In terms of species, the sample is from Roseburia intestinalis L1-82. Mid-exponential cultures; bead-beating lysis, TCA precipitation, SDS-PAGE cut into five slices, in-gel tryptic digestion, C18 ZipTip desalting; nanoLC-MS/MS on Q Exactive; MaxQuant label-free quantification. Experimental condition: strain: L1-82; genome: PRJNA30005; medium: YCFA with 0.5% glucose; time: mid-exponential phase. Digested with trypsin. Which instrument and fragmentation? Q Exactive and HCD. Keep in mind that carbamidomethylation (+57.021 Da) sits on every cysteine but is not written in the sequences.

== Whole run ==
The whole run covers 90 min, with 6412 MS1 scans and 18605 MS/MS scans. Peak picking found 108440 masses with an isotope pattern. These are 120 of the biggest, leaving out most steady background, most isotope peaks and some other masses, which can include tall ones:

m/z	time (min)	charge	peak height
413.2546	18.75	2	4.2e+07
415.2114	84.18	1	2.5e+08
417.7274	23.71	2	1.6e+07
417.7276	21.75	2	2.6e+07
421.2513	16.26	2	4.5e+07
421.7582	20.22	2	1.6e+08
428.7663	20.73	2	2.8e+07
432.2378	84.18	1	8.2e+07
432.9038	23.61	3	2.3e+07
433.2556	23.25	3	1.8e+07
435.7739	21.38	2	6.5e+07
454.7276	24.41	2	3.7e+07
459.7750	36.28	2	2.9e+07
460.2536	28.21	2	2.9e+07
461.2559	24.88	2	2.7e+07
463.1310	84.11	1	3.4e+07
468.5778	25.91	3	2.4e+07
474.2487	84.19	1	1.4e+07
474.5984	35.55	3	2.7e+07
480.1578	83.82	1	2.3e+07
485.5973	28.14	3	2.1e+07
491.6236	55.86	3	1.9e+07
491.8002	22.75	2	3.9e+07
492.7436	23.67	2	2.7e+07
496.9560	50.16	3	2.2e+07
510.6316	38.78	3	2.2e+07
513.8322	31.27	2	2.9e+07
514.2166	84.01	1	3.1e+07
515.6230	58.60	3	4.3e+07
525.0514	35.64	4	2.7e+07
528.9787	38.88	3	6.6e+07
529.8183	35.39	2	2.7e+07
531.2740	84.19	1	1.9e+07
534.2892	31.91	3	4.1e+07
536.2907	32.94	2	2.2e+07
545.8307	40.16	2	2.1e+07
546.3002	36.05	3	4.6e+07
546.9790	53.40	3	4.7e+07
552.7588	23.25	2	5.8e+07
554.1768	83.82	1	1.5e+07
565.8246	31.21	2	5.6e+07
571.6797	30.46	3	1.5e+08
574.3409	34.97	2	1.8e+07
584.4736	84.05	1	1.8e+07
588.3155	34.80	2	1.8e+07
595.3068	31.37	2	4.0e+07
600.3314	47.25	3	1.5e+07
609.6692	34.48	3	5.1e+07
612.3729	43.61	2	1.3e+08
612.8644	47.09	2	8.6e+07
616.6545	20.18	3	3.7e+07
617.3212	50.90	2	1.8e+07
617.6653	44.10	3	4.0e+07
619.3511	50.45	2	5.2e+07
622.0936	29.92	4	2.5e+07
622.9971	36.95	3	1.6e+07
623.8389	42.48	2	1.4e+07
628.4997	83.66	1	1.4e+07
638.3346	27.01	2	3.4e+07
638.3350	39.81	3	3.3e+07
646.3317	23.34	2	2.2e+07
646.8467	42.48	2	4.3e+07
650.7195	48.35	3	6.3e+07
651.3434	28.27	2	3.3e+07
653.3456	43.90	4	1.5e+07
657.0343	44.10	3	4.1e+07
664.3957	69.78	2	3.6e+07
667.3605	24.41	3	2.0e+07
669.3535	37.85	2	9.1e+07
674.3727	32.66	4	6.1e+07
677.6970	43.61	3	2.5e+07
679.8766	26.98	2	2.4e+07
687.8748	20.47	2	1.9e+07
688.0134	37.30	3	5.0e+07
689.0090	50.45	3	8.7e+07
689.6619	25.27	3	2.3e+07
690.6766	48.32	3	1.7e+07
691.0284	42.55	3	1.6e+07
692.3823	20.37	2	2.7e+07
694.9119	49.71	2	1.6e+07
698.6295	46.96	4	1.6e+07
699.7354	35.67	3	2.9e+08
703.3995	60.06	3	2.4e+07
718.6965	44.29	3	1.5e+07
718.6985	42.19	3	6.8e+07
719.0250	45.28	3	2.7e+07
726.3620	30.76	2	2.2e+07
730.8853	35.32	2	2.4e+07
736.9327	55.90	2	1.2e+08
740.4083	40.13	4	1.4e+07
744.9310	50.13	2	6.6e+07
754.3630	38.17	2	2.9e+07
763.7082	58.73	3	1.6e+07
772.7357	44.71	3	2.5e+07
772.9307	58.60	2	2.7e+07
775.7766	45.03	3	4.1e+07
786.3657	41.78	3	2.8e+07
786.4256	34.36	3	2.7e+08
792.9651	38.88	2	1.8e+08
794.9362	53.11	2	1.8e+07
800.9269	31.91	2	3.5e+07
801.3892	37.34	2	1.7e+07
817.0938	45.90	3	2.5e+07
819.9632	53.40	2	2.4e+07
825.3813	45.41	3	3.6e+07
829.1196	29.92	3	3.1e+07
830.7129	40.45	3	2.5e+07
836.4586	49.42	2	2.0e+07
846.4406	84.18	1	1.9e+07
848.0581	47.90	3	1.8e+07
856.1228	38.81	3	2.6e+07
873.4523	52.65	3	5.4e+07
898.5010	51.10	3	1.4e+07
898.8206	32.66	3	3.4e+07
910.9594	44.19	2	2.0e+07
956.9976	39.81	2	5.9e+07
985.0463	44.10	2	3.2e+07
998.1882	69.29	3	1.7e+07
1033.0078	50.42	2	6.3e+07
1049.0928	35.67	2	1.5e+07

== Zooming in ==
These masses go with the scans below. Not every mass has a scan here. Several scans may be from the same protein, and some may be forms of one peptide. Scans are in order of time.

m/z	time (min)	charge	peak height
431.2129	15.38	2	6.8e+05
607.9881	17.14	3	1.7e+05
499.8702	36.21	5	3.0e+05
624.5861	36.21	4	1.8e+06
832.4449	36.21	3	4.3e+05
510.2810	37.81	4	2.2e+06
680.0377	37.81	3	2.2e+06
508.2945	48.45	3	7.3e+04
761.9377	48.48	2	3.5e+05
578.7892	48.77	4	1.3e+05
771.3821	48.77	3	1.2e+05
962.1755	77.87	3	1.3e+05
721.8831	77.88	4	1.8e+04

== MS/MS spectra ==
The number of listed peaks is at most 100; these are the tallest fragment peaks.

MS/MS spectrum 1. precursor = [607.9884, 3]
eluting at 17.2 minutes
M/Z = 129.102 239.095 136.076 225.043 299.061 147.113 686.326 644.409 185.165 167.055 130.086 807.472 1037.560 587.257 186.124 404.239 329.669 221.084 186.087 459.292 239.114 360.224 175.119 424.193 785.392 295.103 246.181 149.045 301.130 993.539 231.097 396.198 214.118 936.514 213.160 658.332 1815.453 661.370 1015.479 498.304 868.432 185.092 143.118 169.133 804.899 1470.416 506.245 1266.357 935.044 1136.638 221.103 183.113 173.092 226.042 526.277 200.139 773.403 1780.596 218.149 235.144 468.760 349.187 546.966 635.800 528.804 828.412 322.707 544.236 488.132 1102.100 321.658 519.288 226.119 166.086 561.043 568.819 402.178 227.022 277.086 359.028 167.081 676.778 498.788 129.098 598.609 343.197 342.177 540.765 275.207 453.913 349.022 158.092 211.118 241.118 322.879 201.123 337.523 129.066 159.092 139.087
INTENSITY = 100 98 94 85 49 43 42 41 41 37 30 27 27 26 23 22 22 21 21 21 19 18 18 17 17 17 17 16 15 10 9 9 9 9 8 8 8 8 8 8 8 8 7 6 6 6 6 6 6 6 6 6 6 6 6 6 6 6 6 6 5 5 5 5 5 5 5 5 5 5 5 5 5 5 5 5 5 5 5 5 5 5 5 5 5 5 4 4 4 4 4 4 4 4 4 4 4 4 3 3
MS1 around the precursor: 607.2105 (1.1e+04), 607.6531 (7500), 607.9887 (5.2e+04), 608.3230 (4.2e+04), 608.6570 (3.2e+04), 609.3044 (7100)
Fragment ions: 147.113 y1 +K; 246.181 y2 +V; 360.224 y3 +N; 459.292 y4 +V; 644.409 y6 +GK; 322.707 y6(2+); 807.472 y7 +Y; 404.239 y7(2+); 936.514 y8 +E; 468.760 y8(2+); 1037.560 y9 +T; 519.288 y9(2+); 1136.638 y10 +V; 568.819 y10(2+); 186.087 b2 +AN; 424.193 b4 +TH; 587.257 b5 +Y; 686.326 b6 +V; 785.392 b7 +V; 1015.479 b9 +TE; 129.102 y1-18; 130.086 y1-17; 343.197 y3-17; 868.432 b8-18; 158.092 a2; 396.198 a4; 658.332 a6; 349.187 int. YGK; 402.178 int. THY; 136.076 imm Y
Top candidate: ANTHYVVTEYGKVNVK, confident

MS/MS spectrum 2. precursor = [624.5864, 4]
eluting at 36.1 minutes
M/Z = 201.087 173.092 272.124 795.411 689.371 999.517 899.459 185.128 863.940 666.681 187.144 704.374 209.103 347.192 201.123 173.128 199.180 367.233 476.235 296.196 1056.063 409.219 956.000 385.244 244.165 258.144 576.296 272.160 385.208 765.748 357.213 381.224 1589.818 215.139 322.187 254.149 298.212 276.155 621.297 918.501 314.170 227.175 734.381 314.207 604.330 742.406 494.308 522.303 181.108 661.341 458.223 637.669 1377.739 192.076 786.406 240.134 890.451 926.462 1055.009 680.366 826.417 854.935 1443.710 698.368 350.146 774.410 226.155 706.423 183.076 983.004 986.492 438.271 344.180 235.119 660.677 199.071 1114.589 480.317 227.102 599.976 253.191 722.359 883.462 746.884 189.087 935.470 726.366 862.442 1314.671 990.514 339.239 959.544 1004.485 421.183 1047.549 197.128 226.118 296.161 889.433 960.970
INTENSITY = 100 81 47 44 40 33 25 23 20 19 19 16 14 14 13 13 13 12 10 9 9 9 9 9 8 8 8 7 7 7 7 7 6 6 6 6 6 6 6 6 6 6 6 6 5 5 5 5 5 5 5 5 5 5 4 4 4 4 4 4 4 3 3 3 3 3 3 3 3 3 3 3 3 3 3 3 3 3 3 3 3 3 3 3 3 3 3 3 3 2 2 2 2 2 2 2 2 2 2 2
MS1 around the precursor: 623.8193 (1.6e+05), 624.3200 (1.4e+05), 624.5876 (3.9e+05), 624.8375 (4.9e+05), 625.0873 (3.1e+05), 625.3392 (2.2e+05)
Fragment ions: 276.155 y2 +EK; 347.192 y3 +A; 476.235 y4 +E; 604.330 y5 +K; 959.544 y8 +ELI; 1377.739 y11 +FRD; 689.371 y11(2+); 746.884 y12(2+) +D; 1589.818 y13 +P; 795.411 y13(2+); 863.940 y14(2+) +H; 576.296 y14(3+); 899.459 y15(2+) +A; 599.976 y15(3+); 956.000 y16(2+) +I; 637.669 y16(3+); 999.517 y17(2+) +S; 666.681 y17(3+); 1056.063 y18(2+) +I; 704.374 y18(3+); 765.748 y20(3+) +AL; 201.087 b2 +AE; 272.124 b3 +A; 385.208 b4 +L; 258.144 y2-18; 458.223 y4-18; 680.366 y11-18(2+); 786.406 y13-18(2+); 854.935 y14-18(2+); 890.451 y15-18(2+); 990.514 y17-18(2+); 1047.549 y18-17(2+); 183.076 b2-18; 173.092 a2; 357.213 a4; 173.128 int. IS-28; 181.108 int. AH-28; 185.128 int. AL; 199.180 int. LI-28; 201.123 int. IS; 209.103 int. AH; 227.175 int. LI; 235.119 int. HP; 254.149 int. SIA-18; 272.160 int. SIA; 296.161 int. EAL-18; 296.196 int. LIS-18; 298.212 int. ALI; 314.170 int. EAL; 314.207 int. LIS; 322.187 int. IAH; 350.146 int. HPD; 385.244 int. ALIS; 409.219 int. SIAH; 421.183 int. AHPD
Top candidate: AEALISIAHPDFRDELIKEAEK, confident

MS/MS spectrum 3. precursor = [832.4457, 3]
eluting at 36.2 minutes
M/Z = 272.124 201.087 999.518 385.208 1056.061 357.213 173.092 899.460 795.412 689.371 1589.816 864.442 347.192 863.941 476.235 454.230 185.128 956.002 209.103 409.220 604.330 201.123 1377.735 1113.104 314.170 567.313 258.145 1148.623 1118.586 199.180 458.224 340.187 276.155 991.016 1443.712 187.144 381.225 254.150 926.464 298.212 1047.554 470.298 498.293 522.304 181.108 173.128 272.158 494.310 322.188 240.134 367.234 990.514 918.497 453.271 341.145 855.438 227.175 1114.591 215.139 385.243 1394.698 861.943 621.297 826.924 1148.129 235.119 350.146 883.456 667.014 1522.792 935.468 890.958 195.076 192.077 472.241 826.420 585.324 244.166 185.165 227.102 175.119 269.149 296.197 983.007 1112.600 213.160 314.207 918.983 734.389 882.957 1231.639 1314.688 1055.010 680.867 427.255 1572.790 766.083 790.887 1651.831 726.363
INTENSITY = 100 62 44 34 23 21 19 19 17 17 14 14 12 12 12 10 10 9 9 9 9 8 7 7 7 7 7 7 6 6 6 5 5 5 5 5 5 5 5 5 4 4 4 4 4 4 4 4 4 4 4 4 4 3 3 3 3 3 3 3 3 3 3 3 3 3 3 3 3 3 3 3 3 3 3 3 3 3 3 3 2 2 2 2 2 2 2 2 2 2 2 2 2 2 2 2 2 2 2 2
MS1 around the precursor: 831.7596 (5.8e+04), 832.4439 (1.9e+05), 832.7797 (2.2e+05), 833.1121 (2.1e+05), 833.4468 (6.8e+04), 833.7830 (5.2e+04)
The same neutral mass as scan 2, in a different charge state and at about the same time. Recurring here: scan 2's y11(2+), y13, y13(2+), y14(2+), y15(2+), y16(2+), y17(2+) and y18(2+).
Fragment ions: 276.155 y2 +EK; 347.192 y3 +A; 476.235 y4 +E; 604.330 y5 +K; 1377.735 y11; 689.371 y11(2+); 1589.816 y13 +PD; 795.412 y13(2+); 863.941 y14(2+) +H; 899.460 y15(2+) +A; 956.002 y16(2+) +I; 999.518 y17(2+) +S; 1056.061 y18(2+) +I; 1112.600 y19(2+) +L; 1148.129 y20(2+) +A; 201.087 b2 +AE; 272.124 b3 +A; 385.208 b4 +L; 498.293 b5 +I; 585.324 b6 +S; 1118.586 b11; 258.145 y2-18; 458.224 y4-18; 1572.790 y13-17; 990.514 y17-18(2+); 1047.554 y18-17(2+); 567.313 b6-18; 173.092 a2; 357.213 a4; 470.298 a5; 173.128 int. IS-28; 181.108 int. AH-28; 185.128 int. AL; 199.180 int. LI-28; 201.123 int. IS; 209.103 int. AH; 227.175 int. LI; 235.119 int. HP; 254.150 int. SIA-18; 272.158 int. SIA; 296.197 int. LIS-18; 298.212 int. ALI; 314.170 int. EAL; 314.207 int. LIS; 322.188 int. IAH; 350.146 int. HPD; 385.243 int. ALIS; 409.220 int. SIAH; 427.255 int. EALI; 864.442 y14(2+) M+1; 991.016 y17-18(2+) M+1; 1148.623 y20(2+) M+1
Top candidate: AEALISIAHPDFRDELIKEAEK, confident

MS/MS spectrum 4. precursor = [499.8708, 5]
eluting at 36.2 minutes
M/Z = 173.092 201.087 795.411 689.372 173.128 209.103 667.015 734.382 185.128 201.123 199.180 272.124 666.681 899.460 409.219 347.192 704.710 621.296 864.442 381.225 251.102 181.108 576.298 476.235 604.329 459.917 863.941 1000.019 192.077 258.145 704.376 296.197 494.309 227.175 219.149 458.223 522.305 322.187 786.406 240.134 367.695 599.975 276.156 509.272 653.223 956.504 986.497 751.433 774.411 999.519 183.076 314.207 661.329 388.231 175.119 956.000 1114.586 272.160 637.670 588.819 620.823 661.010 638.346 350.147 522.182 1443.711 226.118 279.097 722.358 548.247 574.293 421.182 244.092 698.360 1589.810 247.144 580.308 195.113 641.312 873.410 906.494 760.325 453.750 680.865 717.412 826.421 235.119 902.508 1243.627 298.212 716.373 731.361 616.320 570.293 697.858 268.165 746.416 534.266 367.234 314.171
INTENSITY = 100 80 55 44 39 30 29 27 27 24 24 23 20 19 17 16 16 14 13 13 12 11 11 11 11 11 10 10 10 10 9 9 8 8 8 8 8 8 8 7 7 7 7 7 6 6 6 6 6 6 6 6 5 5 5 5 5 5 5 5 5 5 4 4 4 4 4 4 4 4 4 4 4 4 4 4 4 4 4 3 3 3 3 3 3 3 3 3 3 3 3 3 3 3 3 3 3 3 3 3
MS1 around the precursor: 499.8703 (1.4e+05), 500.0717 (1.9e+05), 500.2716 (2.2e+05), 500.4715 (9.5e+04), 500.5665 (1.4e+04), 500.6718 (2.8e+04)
Same neutral mass as scan 2, at another charge and at about the same time. Shared peaks include scan 2's y14(3+), y15(2+), y15(3+), y16(2+), y16(3+), y17(2+), y17(3+) and y18(3+).
Fragment ions: 276.156 y2 +EK; 347.192 y3 +A; 476.235 y4 +E; 604.329 y5 +K; 717.412 y6 +I; 689.372 y11(2+); 459.917 y11(3+); 1589.810 y13 +PD; 795.411 y13(2+); 863.941 y14(2+) +H; 576.298 y14(3+); 899.460 y15(2+) +A; 599.975 y15(3+); 956.000 y16(2+) +I; 637.670 y16(3+); 999.519 y17(2+) +S; 666.681 y17(3+); 704.376 y18(3+) +I; 201.087 b2 +AE; 272.124 b3 +A; 258.145 y2-18; 458.223 y4-18; 680.865 y11-17(2+); 786.406 y13-18(2+); 183.076 b2-18; 751.433 b8-18; 173.092 a2; 173.128 int. IS-28; 181.108 int. AH-28; 185.128 int. AL; 199.180 int. LI-28; 201.123 int. IS; 209.103 int. AH; 227.175 int. LI; 235.119 int. HP; 272.160 int. SIA; 296.197 int. LIS-18; 298.212 int. ALI; 314.171 int. EAL; 314.207 int. LIS; 322.187 int. IAH; 350.147 int. HPD; 409.219 int. SIAH; 421.182 int. AHPD; 548.247 int. FRDE; 760.325 int. PDFRDE; 667.015 y17(3+) M+1; 704.710 y18(3+) M+1; 864.442 y14(2+) M+1; 956.504 y16(2+) M+1; 1000.019 y17(2+) M+1
Top candidate: AEALISIAHPDFRDELIKEAEK, confident

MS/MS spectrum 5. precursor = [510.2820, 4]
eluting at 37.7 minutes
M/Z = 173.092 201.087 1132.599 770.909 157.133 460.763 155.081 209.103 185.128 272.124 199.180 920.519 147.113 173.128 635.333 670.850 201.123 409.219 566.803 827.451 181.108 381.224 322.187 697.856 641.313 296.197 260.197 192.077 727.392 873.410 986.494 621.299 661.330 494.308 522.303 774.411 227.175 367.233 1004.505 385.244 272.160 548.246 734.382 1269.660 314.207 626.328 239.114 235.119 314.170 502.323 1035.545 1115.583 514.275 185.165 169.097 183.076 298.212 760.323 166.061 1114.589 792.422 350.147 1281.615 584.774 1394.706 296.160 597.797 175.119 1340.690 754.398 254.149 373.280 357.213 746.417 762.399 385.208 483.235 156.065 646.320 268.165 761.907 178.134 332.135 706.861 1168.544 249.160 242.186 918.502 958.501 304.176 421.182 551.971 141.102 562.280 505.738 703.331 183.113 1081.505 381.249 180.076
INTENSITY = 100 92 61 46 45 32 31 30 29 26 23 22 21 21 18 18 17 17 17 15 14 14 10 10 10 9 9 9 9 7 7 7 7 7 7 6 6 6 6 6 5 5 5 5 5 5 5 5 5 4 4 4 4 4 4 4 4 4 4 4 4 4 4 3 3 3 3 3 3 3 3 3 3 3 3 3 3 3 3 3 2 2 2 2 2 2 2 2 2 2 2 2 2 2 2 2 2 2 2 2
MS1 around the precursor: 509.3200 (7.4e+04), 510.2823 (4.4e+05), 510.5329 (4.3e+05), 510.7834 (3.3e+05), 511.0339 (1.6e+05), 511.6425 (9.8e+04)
Against scan 3, this peptide measures about 457.22 Da lighter. The peaks in common include that scan's b2, b3 and b4. Shifted by that mass, divided by the ion's charge: scan 3's y5 to 147.113 (y1 here), y11 to 920.519 (y7 here), y11(2+) to 460.763 (y7(2+) here), y13 to 1132.599 (y9 here), y13(2+) to 566.803 (y9(2+) here).
Fragment ions: 147.113 y1 +K; 260.197 y2 +I; 373.280 y3 +L; 502.323 y4 +E; 920.519 y7 +FRD; 460.763 y7(2+); 1035.545 y8 +D; 1132.599 y9 +P; 566.803 y9(2+); 1269.660 y10 +H; 635.333 y10(2+); 1340.690 y11 +A; 670.850 y11(2+); 727.392 y12(2+) +I; 770.909 y13(2+) +S; 514.275 y13(3+); 827.451 y14(2+) +I; 551.971 y14(3+); 201.087 b2 +AE; 272.124 b3 +A; 385.208 b4 +L; 242.186 y2-18; 1114.589 y9-18; 626.328 y10-18(2+); 761.907 y13-18(2+); 762.399 y13-17(2+); 183.076 b2-18; 173.092 a2; 357.213 a4; 157.133 int. AL-28; 173.128 int. IS-28; 181.108 int. AH-28; 183.113 int. IS-18; 185.128 int. AL; 199.180 int. LI-28; 201.123 int. IS; 209.103 int. AH; 227.175 int. LI; 235.119 int. HP; 254.149 int. SIA-18; 272.160 int. SIA; 296.160 int. EAL-18; 296.197 int. LIS-18; 298.212 int. ALI; 304.176 int. FR; 314.170 int. EAL; 314.207 int. LIS; 322.187 int. IAH; 350.147 int. HPD; 385.244 int. ALIS; 409.219 int. SIAH; 421.182 int. AHPD; 548.246 int. FRDE; 760.323 int. PDFRDE
Top candidate: AEALISIAHPDFRDELIK, confident

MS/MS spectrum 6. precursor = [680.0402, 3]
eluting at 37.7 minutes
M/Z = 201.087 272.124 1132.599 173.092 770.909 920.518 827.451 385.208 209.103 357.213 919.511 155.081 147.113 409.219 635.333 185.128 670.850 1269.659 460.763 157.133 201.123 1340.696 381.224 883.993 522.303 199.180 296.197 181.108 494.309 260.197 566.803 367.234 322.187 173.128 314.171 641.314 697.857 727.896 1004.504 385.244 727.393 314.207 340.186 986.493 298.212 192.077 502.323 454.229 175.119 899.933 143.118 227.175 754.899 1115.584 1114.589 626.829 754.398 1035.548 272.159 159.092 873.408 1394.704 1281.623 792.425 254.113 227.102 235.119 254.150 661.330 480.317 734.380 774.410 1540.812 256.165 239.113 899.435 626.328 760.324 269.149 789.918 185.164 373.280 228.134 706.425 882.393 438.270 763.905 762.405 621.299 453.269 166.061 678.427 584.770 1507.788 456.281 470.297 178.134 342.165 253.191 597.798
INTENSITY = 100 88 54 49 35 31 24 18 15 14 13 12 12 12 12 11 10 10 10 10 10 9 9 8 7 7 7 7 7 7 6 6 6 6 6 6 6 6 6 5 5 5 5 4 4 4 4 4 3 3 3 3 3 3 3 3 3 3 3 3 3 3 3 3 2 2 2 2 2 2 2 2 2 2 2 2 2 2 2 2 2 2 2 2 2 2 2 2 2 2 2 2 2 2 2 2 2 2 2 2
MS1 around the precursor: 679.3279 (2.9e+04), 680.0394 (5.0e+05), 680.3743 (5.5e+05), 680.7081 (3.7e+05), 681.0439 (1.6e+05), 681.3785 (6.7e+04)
The same neutral mass as scan 5, in a different charge state and at about the same time. Shared peaks include that scan's y9(2+), y10, y10(2+), y11, y11(2+), y12(2+), y13(2+) and y14(2+).
Fragment ions: 147.113 y1 +K; 260.197 y2 +I; 373.280 y3 +L; 502.323 y4 +E; 920.518 y7 +FRD; 460.763 y7(2+); 1035.548 y8 +D; 1132.599 y9 +P; 566.803 y9(2+); 1269.659 y10 +H; 635.333 y10(2+); 1340.696 y11 +A; 670.850 y11(2+); 727.393 y12(2+) +I; 1540.812 y13 +S; 770.909 y13(2+); 827.451 y14(2+) +I; 883.993 y15(2+) +L; 919.511 y16(2+) +A; 201.087 b2 +AE; 272.124 b3 +A; 385.208 b4 +L; 1114.589 y9-18; 626.328 y10-18(2+); 254.113 b3-18; 173.092 a2; 357.213 a4; 157.133 int. AL-28; 173.128 int. IS-28; 181.108 int. AH-28; 185.128 int. AL; 199.180 int. LI-28; 201.123 int. IS; 209.103 int. AH; 227.175 int. LI; 235.119 int. HP; 254.150 int. SIA-18; 272.159 int. SIA; 296.197 int. LIS-18; 298.212 int. ALI; 314.171 int. EAL; 314.207 int. LIS; 322.187 int. IAH; 385.244 int. ALIS; 409.219 int. SIAH; 760.324 int. PDFRDE; 626.829 y10-18(2+) M+1; 727.896 y12(2+) M+1; 1115.584 y9-18 M+1
Top candidate: AEALISIAHPDFRDELIK, confident

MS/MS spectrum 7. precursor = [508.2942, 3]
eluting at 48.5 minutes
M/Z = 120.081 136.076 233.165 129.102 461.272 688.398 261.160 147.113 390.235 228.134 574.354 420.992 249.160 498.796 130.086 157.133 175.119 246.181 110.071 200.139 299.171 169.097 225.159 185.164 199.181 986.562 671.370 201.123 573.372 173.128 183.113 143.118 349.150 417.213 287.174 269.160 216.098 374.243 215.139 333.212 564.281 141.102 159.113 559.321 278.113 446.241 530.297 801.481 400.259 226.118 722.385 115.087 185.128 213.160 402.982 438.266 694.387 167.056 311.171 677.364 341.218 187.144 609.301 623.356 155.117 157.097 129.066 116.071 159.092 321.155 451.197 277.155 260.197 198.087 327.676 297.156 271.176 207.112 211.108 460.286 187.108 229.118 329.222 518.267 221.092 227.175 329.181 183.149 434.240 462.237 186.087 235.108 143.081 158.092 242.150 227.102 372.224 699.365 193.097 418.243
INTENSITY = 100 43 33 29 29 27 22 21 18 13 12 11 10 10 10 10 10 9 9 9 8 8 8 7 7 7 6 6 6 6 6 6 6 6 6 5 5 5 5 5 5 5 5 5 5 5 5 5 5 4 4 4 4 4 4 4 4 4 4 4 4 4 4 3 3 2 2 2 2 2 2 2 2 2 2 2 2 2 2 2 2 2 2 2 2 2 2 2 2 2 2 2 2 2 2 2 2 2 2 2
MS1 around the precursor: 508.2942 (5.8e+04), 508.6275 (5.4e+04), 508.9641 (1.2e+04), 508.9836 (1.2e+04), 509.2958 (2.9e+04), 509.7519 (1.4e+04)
Fragment ions: 147.113 y1 +K; 246.181 y2 +V; 333.212 y3 +S; 390.235 y4 +G; 461.272 y5 +A; 574.354 y6 +L; 688.398 y7 +N; 801.481 y8 +I; 986.562 y11 +GGA; 261.160 b2 +FL; 374.243 b3 +L; 722.385 b7; 129.102 y1-18; 130.086 y1-17; 372.224 y4-18; 187.108 y4-17(2+); 671.370 y7-17; 233.165 a2; 694.387 a7; 129.066 int. GA; 157.133 int. AI-28; 185.128 int. AI; 186.087 int. GGA; 193.097 int. YG-28; 198.087 int. AGS-18; 199.181 int. LL-28; 200.139 int. IN-28; 216.098 int. AGS; 221.092 int. YG; 227.175 int. LL; 228.134 int. IN; 242.150 int. GAI; 249.160 int. LY-28; 277.155 int. LY; 278.113 int. YGG; 299.171 int. AIN; 329.181 int. LAGS; 341.218 int. INL; 349.150 int. YGGA; 120.081 imm F; 136.076 imm Y
Top candidate: FLLYGGAINLAGSVK, confident

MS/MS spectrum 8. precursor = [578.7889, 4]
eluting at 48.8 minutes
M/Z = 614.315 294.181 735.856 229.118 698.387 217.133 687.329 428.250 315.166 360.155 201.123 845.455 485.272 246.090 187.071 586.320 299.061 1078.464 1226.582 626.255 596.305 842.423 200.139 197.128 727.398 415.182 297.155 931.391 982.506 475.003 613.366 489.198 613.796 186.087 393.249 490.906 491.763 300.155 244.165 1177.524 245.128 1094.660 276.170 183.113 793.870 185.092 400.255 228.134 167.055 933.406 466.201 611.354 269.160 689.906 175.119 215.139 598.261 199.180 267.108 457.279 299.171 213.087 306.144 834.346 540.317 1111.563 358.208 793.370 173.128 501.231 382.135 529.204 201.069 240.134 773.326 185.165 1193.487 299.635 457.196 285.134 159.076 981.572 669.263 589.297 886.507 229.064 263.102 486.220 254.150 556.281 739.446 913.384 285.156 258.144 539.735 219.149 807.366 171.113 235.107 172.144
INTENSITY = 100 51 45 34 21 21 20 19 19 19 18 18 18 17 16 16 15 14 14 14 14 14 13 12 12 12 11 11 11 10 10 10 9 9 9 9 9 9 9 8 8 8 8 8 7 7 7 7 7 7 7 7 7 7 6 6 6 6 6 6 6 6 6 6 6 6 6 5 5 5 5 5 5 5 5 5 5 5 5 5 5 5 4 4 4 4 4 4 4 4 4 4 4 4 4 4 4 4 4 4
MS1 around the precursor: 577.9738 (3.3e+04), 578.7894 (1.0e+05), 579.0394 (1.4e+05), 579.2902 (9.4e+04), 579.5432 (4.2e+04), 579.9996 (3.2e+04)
Fragment ions: 294.181 y2 +FK; 393.249 y3 +V; 197.128 y3(2+); 540.317 y4 +F; 611.354 y5 +A; 698.387 y6 +S; 845.455 y7 +F; 982.506 y8 +H; 491.763 y8(2+); 1111.563 y9 +E; 556.281 y9(2+); 1226.582 y10 +D; 613.796 y10(2+); 687.329 y11(2+) +F; 735.856 y12(2+) +P; 490.906 y12(3+); 793.370 y13(2+) +D; 200.139 b2 +KA; 315.166 b3 +D; 428.250 b4 +I; 485.272 b5 +G; 614.315 b6 +E; 727.398 b7 +I; 842.423 b8 +D; 276.170 y2-18; 183.113 b2-17; 297.155 b3-18; 596.305 b6-18; 172.144 a2; 400.255 a4; 457.279 a5; 586.320 a6; 159.076 int. SA; 171.113 int. IG; 185.092 int. DP-28; 187.071 int. AD; 201.123 int. DI-28; 213.087 int. DP; 217.133 int. PF-28; 229.118 int. DI; 235.107 int. FS; 245.128 int. PF; 263.102 int. FD; 267.108 int. EH; 285.134 int. HF; 300.155 int. ADI; 306.144 int. FSA; 360.155 int. DPF; 382.135 int. DEH; 415.182 int. DIGE; 489.198 int. PFDE; 529.204 int. FDEH; 626.255 int. PFDEH; 773.326 int. PFDEHF; 793.870 y13(2+) M+1
Top candidate: KADIGEIDPFDEHFSAFVFK, confident

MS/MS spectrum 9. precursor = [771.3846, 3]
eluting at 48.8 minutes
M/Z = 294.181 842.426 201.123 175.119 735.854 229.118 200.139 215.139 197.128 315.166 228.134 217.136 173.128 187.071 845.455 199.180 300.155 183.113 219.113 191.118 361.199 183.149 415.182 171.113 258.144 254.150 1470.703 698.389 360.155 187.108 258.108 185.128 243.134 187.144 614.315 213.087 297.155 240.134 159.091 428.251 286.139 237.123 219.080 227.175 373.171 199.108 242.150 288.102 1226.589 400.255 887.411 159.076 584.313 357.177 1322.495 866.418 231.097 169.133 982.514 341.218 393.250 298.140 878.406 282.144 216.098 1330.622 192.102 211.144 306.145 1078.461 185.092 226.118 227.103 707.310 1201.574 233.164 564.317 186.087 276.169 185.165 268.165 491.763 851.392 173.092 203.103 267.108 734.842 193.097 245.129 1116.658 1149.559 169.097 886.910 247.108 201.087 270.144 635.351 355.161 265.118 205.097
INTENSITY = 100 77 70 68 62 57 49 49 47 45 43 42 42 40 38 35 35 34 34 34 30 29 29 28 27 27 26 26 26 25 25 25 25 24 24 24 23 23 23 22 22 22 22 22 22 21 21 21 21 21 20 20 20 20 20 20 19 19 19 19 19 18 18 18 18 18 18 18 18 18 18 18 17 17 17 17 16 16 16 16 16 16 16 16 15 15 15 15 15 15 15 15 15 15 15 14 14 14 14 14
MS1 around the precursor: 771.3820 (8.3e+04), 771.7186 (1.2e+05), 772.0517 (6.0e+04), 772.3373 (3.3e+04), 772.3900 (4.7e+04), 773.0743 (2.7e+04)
The same neutral mass as scan 8, at another charge and at about the same time. The peaks in common include scan 8's y3, y3(2+), y6, y7, y8, y8(2+), y10 and y12(2+).
Fragment ions: 294.181 y2 +FK; 393.250 y3 +V; 197.128 y3(2+); 698.389 y6 +SAF; 845.455 y7 +F; 982.514 y8 +H; 491.763 y8(2+); 1226.589 y10 +DE; 1470.703 y12 +PF; 735.854 y12(2+); 200.139 b2 +KA; 315.166 b3 +D; 428.251 b4 +I; 614.315 b6 +GE; 842.426 b8 +ID; 1201.574 b11 +PFD; 1330.622 b12 +E; 851.392 b15(2+) +HFS; 886.910 b16(2+) +A; 276.169 y2-18; 183.113 b2-17; 297.155 b3-18; 298.140 b3-17; 400.255 a4; 286.139 int. DIG; 300.155 int. ADI; 306.145 int. FSA; 357.177 int. ADIG; 360.155 int. DPF; 415.182 int. DIGE; 887.411 b16(2+) M+1
Top candidate: KADIGEIDPFDEHFSAFVFK, confident

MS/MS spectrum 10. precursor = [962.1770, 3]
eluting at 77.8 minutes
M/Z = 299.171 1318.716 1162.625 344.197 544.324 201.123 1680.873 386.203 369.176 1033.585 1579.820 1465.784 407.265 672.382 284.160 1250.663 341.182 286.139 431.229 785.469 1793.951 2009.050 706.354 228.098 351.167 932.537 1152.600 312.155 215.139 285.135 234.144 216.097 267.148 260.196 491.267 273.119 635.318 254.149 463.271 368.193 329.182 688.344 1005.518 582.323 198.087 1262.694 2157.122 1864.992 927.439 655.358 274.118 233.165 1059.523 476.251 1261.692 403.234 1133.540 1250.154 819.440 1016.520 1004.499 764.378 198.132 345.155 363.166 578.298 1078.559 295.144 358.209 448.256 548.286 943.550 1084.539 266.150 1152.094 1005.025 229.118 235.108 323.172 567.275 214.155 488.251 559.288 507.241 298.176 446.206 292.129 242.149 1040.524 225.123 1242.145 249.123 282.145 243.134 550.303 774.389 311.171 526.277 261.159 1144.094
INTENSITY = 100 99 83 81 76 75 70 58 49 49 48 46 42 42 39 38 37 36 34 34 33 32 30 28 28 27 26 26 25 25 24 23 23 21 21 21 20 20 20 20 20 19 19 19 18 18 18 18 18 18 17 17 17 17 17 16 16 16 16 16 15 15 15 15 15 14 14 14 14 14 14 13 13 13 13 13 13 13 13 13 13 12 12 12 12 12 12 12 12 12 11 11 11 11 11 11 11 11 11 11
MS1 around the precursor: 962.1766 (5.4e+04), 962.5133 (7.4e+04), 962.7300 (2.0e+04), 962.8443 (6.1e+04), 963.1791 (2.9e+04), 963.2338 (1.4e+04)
Fragment ions: 260.196 y2 +LK; 407.265 y3 +F; 544.324 y4 +H; 672.382 y5 +Q; 785.469 y6 +L; 932.537 y7 +F; 1033.585 y8 +T; 1162.625 y9 +E; 1261.692 y10 +V; 1318.716 y11 +G; 1465.784 y12 +F; 1579.820 y13 +N; 1680.873 y14 +T; 1793.951 y15 +L; 1864.992 y16 +A; 2009.050 y18 +GS; 1005.025 y18(2+); 1078.559 y19(2+) +F; 1152.094 y20(2+) +F; 1250.154 y22(2+) +PV; 299.171 b3 +GQL; 386.203 b4 +S; 582.323 b6 +PV; 655.358 y5-17; 282.145 b3-17; 368.193 b4-18; 369.176 b4-17; 358.209 a4; 198.087 int. TN-18; 201.123 int. LS; 214.155 int. QL-28; 215.139 int. LT; 216.097 int. TN; 229.118 int. VE; 233.165 int. FL-28; 242.149 int. QL; 249.123 int. TF; 261.159 int. FL; 266.150 int. SPV-18; 267.148 int. FF-28; 274.118 int. FGS-18; 284.160 int. SPV; 285.135 int. HF; 286.139 int. GVE; 292.129 int. FGS; 295.144 int. FF; 298.176 int. LSP; 311.171 int. QLS-18; 329.182 int. QLS; 344.197 int. PVF; 345.155 int. TNF-18; 363.166 int. TNF; 431.229 int. SPVF; 476.251 int. LTNF; 491.267 int. PVFF; 526.277 int. FLQH; 548.286 int. PVFFG; 635.318 int. PVFFGS; 1005.518 y18(2+) M+1; 1152.600 y20(2+) M+1; 1250.663 y22(2+) M+1; 1262.694 y10 M+1
Top candidate: GQLSPVFFGSALTNFGVETFLQHFLK, confident

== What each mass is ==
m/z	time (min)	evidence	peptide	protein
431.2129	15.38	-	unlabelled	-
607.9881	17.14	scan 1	ANTHYVVTEYGKVNVK	Butyryl-CoA:acetate CoA-transferase (C7GB37)
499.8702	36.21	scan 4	AEALISIAHPDFRDELIKEAEK	Butyryl-CoA:acetate CoA-transferase (C7GB37)
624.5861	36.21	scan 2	AEALISIAHPDFRDELIKEAEK	Butyryl-CoA:acetate CoA-transferase (C7GB37)
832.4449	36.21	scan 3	AEALISIAHPDFRDELIKEAEK	Butyryl-CoA:acetate CoA-transferase (C7GB37)
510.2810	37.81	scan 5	AEALISIAHPDFRDELIK	Butyryl-CoA:acetate CoA-transferase (C7GB37)
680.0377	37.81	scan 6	AEALISIAHPDFRDELIK	Butyryl-CoA:acetate CoA-transferase (C7GB37)
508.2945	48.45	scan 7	FLLYGGAINLAGSVK	prfC
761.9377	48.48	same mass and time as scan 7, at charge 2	FLLYGGAINLAGSVK	prfC
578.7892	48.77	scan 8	KADIGEIDPFDEHFSAFVFK	prfC
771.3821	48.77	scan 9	KADIGEIDPFDEHFSAFVFK	prfC
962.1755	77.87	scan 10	GQLSPVFFGSALTNFGVETFLQHFLK	prfC
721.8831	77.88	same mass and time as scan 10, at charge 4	GQLSPVFFGSALTNFGVETFLQHFLK	prfC

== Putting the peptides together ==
- Scans 1, 2, 3, 4, 5 and 6: 3 peptides of Butyryl-CoA:acetate CoA-transferase (ROSINTL182_07121, C7GB37). These scans cover residues 404-419 and 427-448 of its 458 residues.
- Scans 7, 8, 9 and 10: 3 peptides of Peptide chain release factor 3 (prfC, A0AAQ2UAD1). These scans cover residues 31-45, 247-272 and 281-300 of its 529 residues.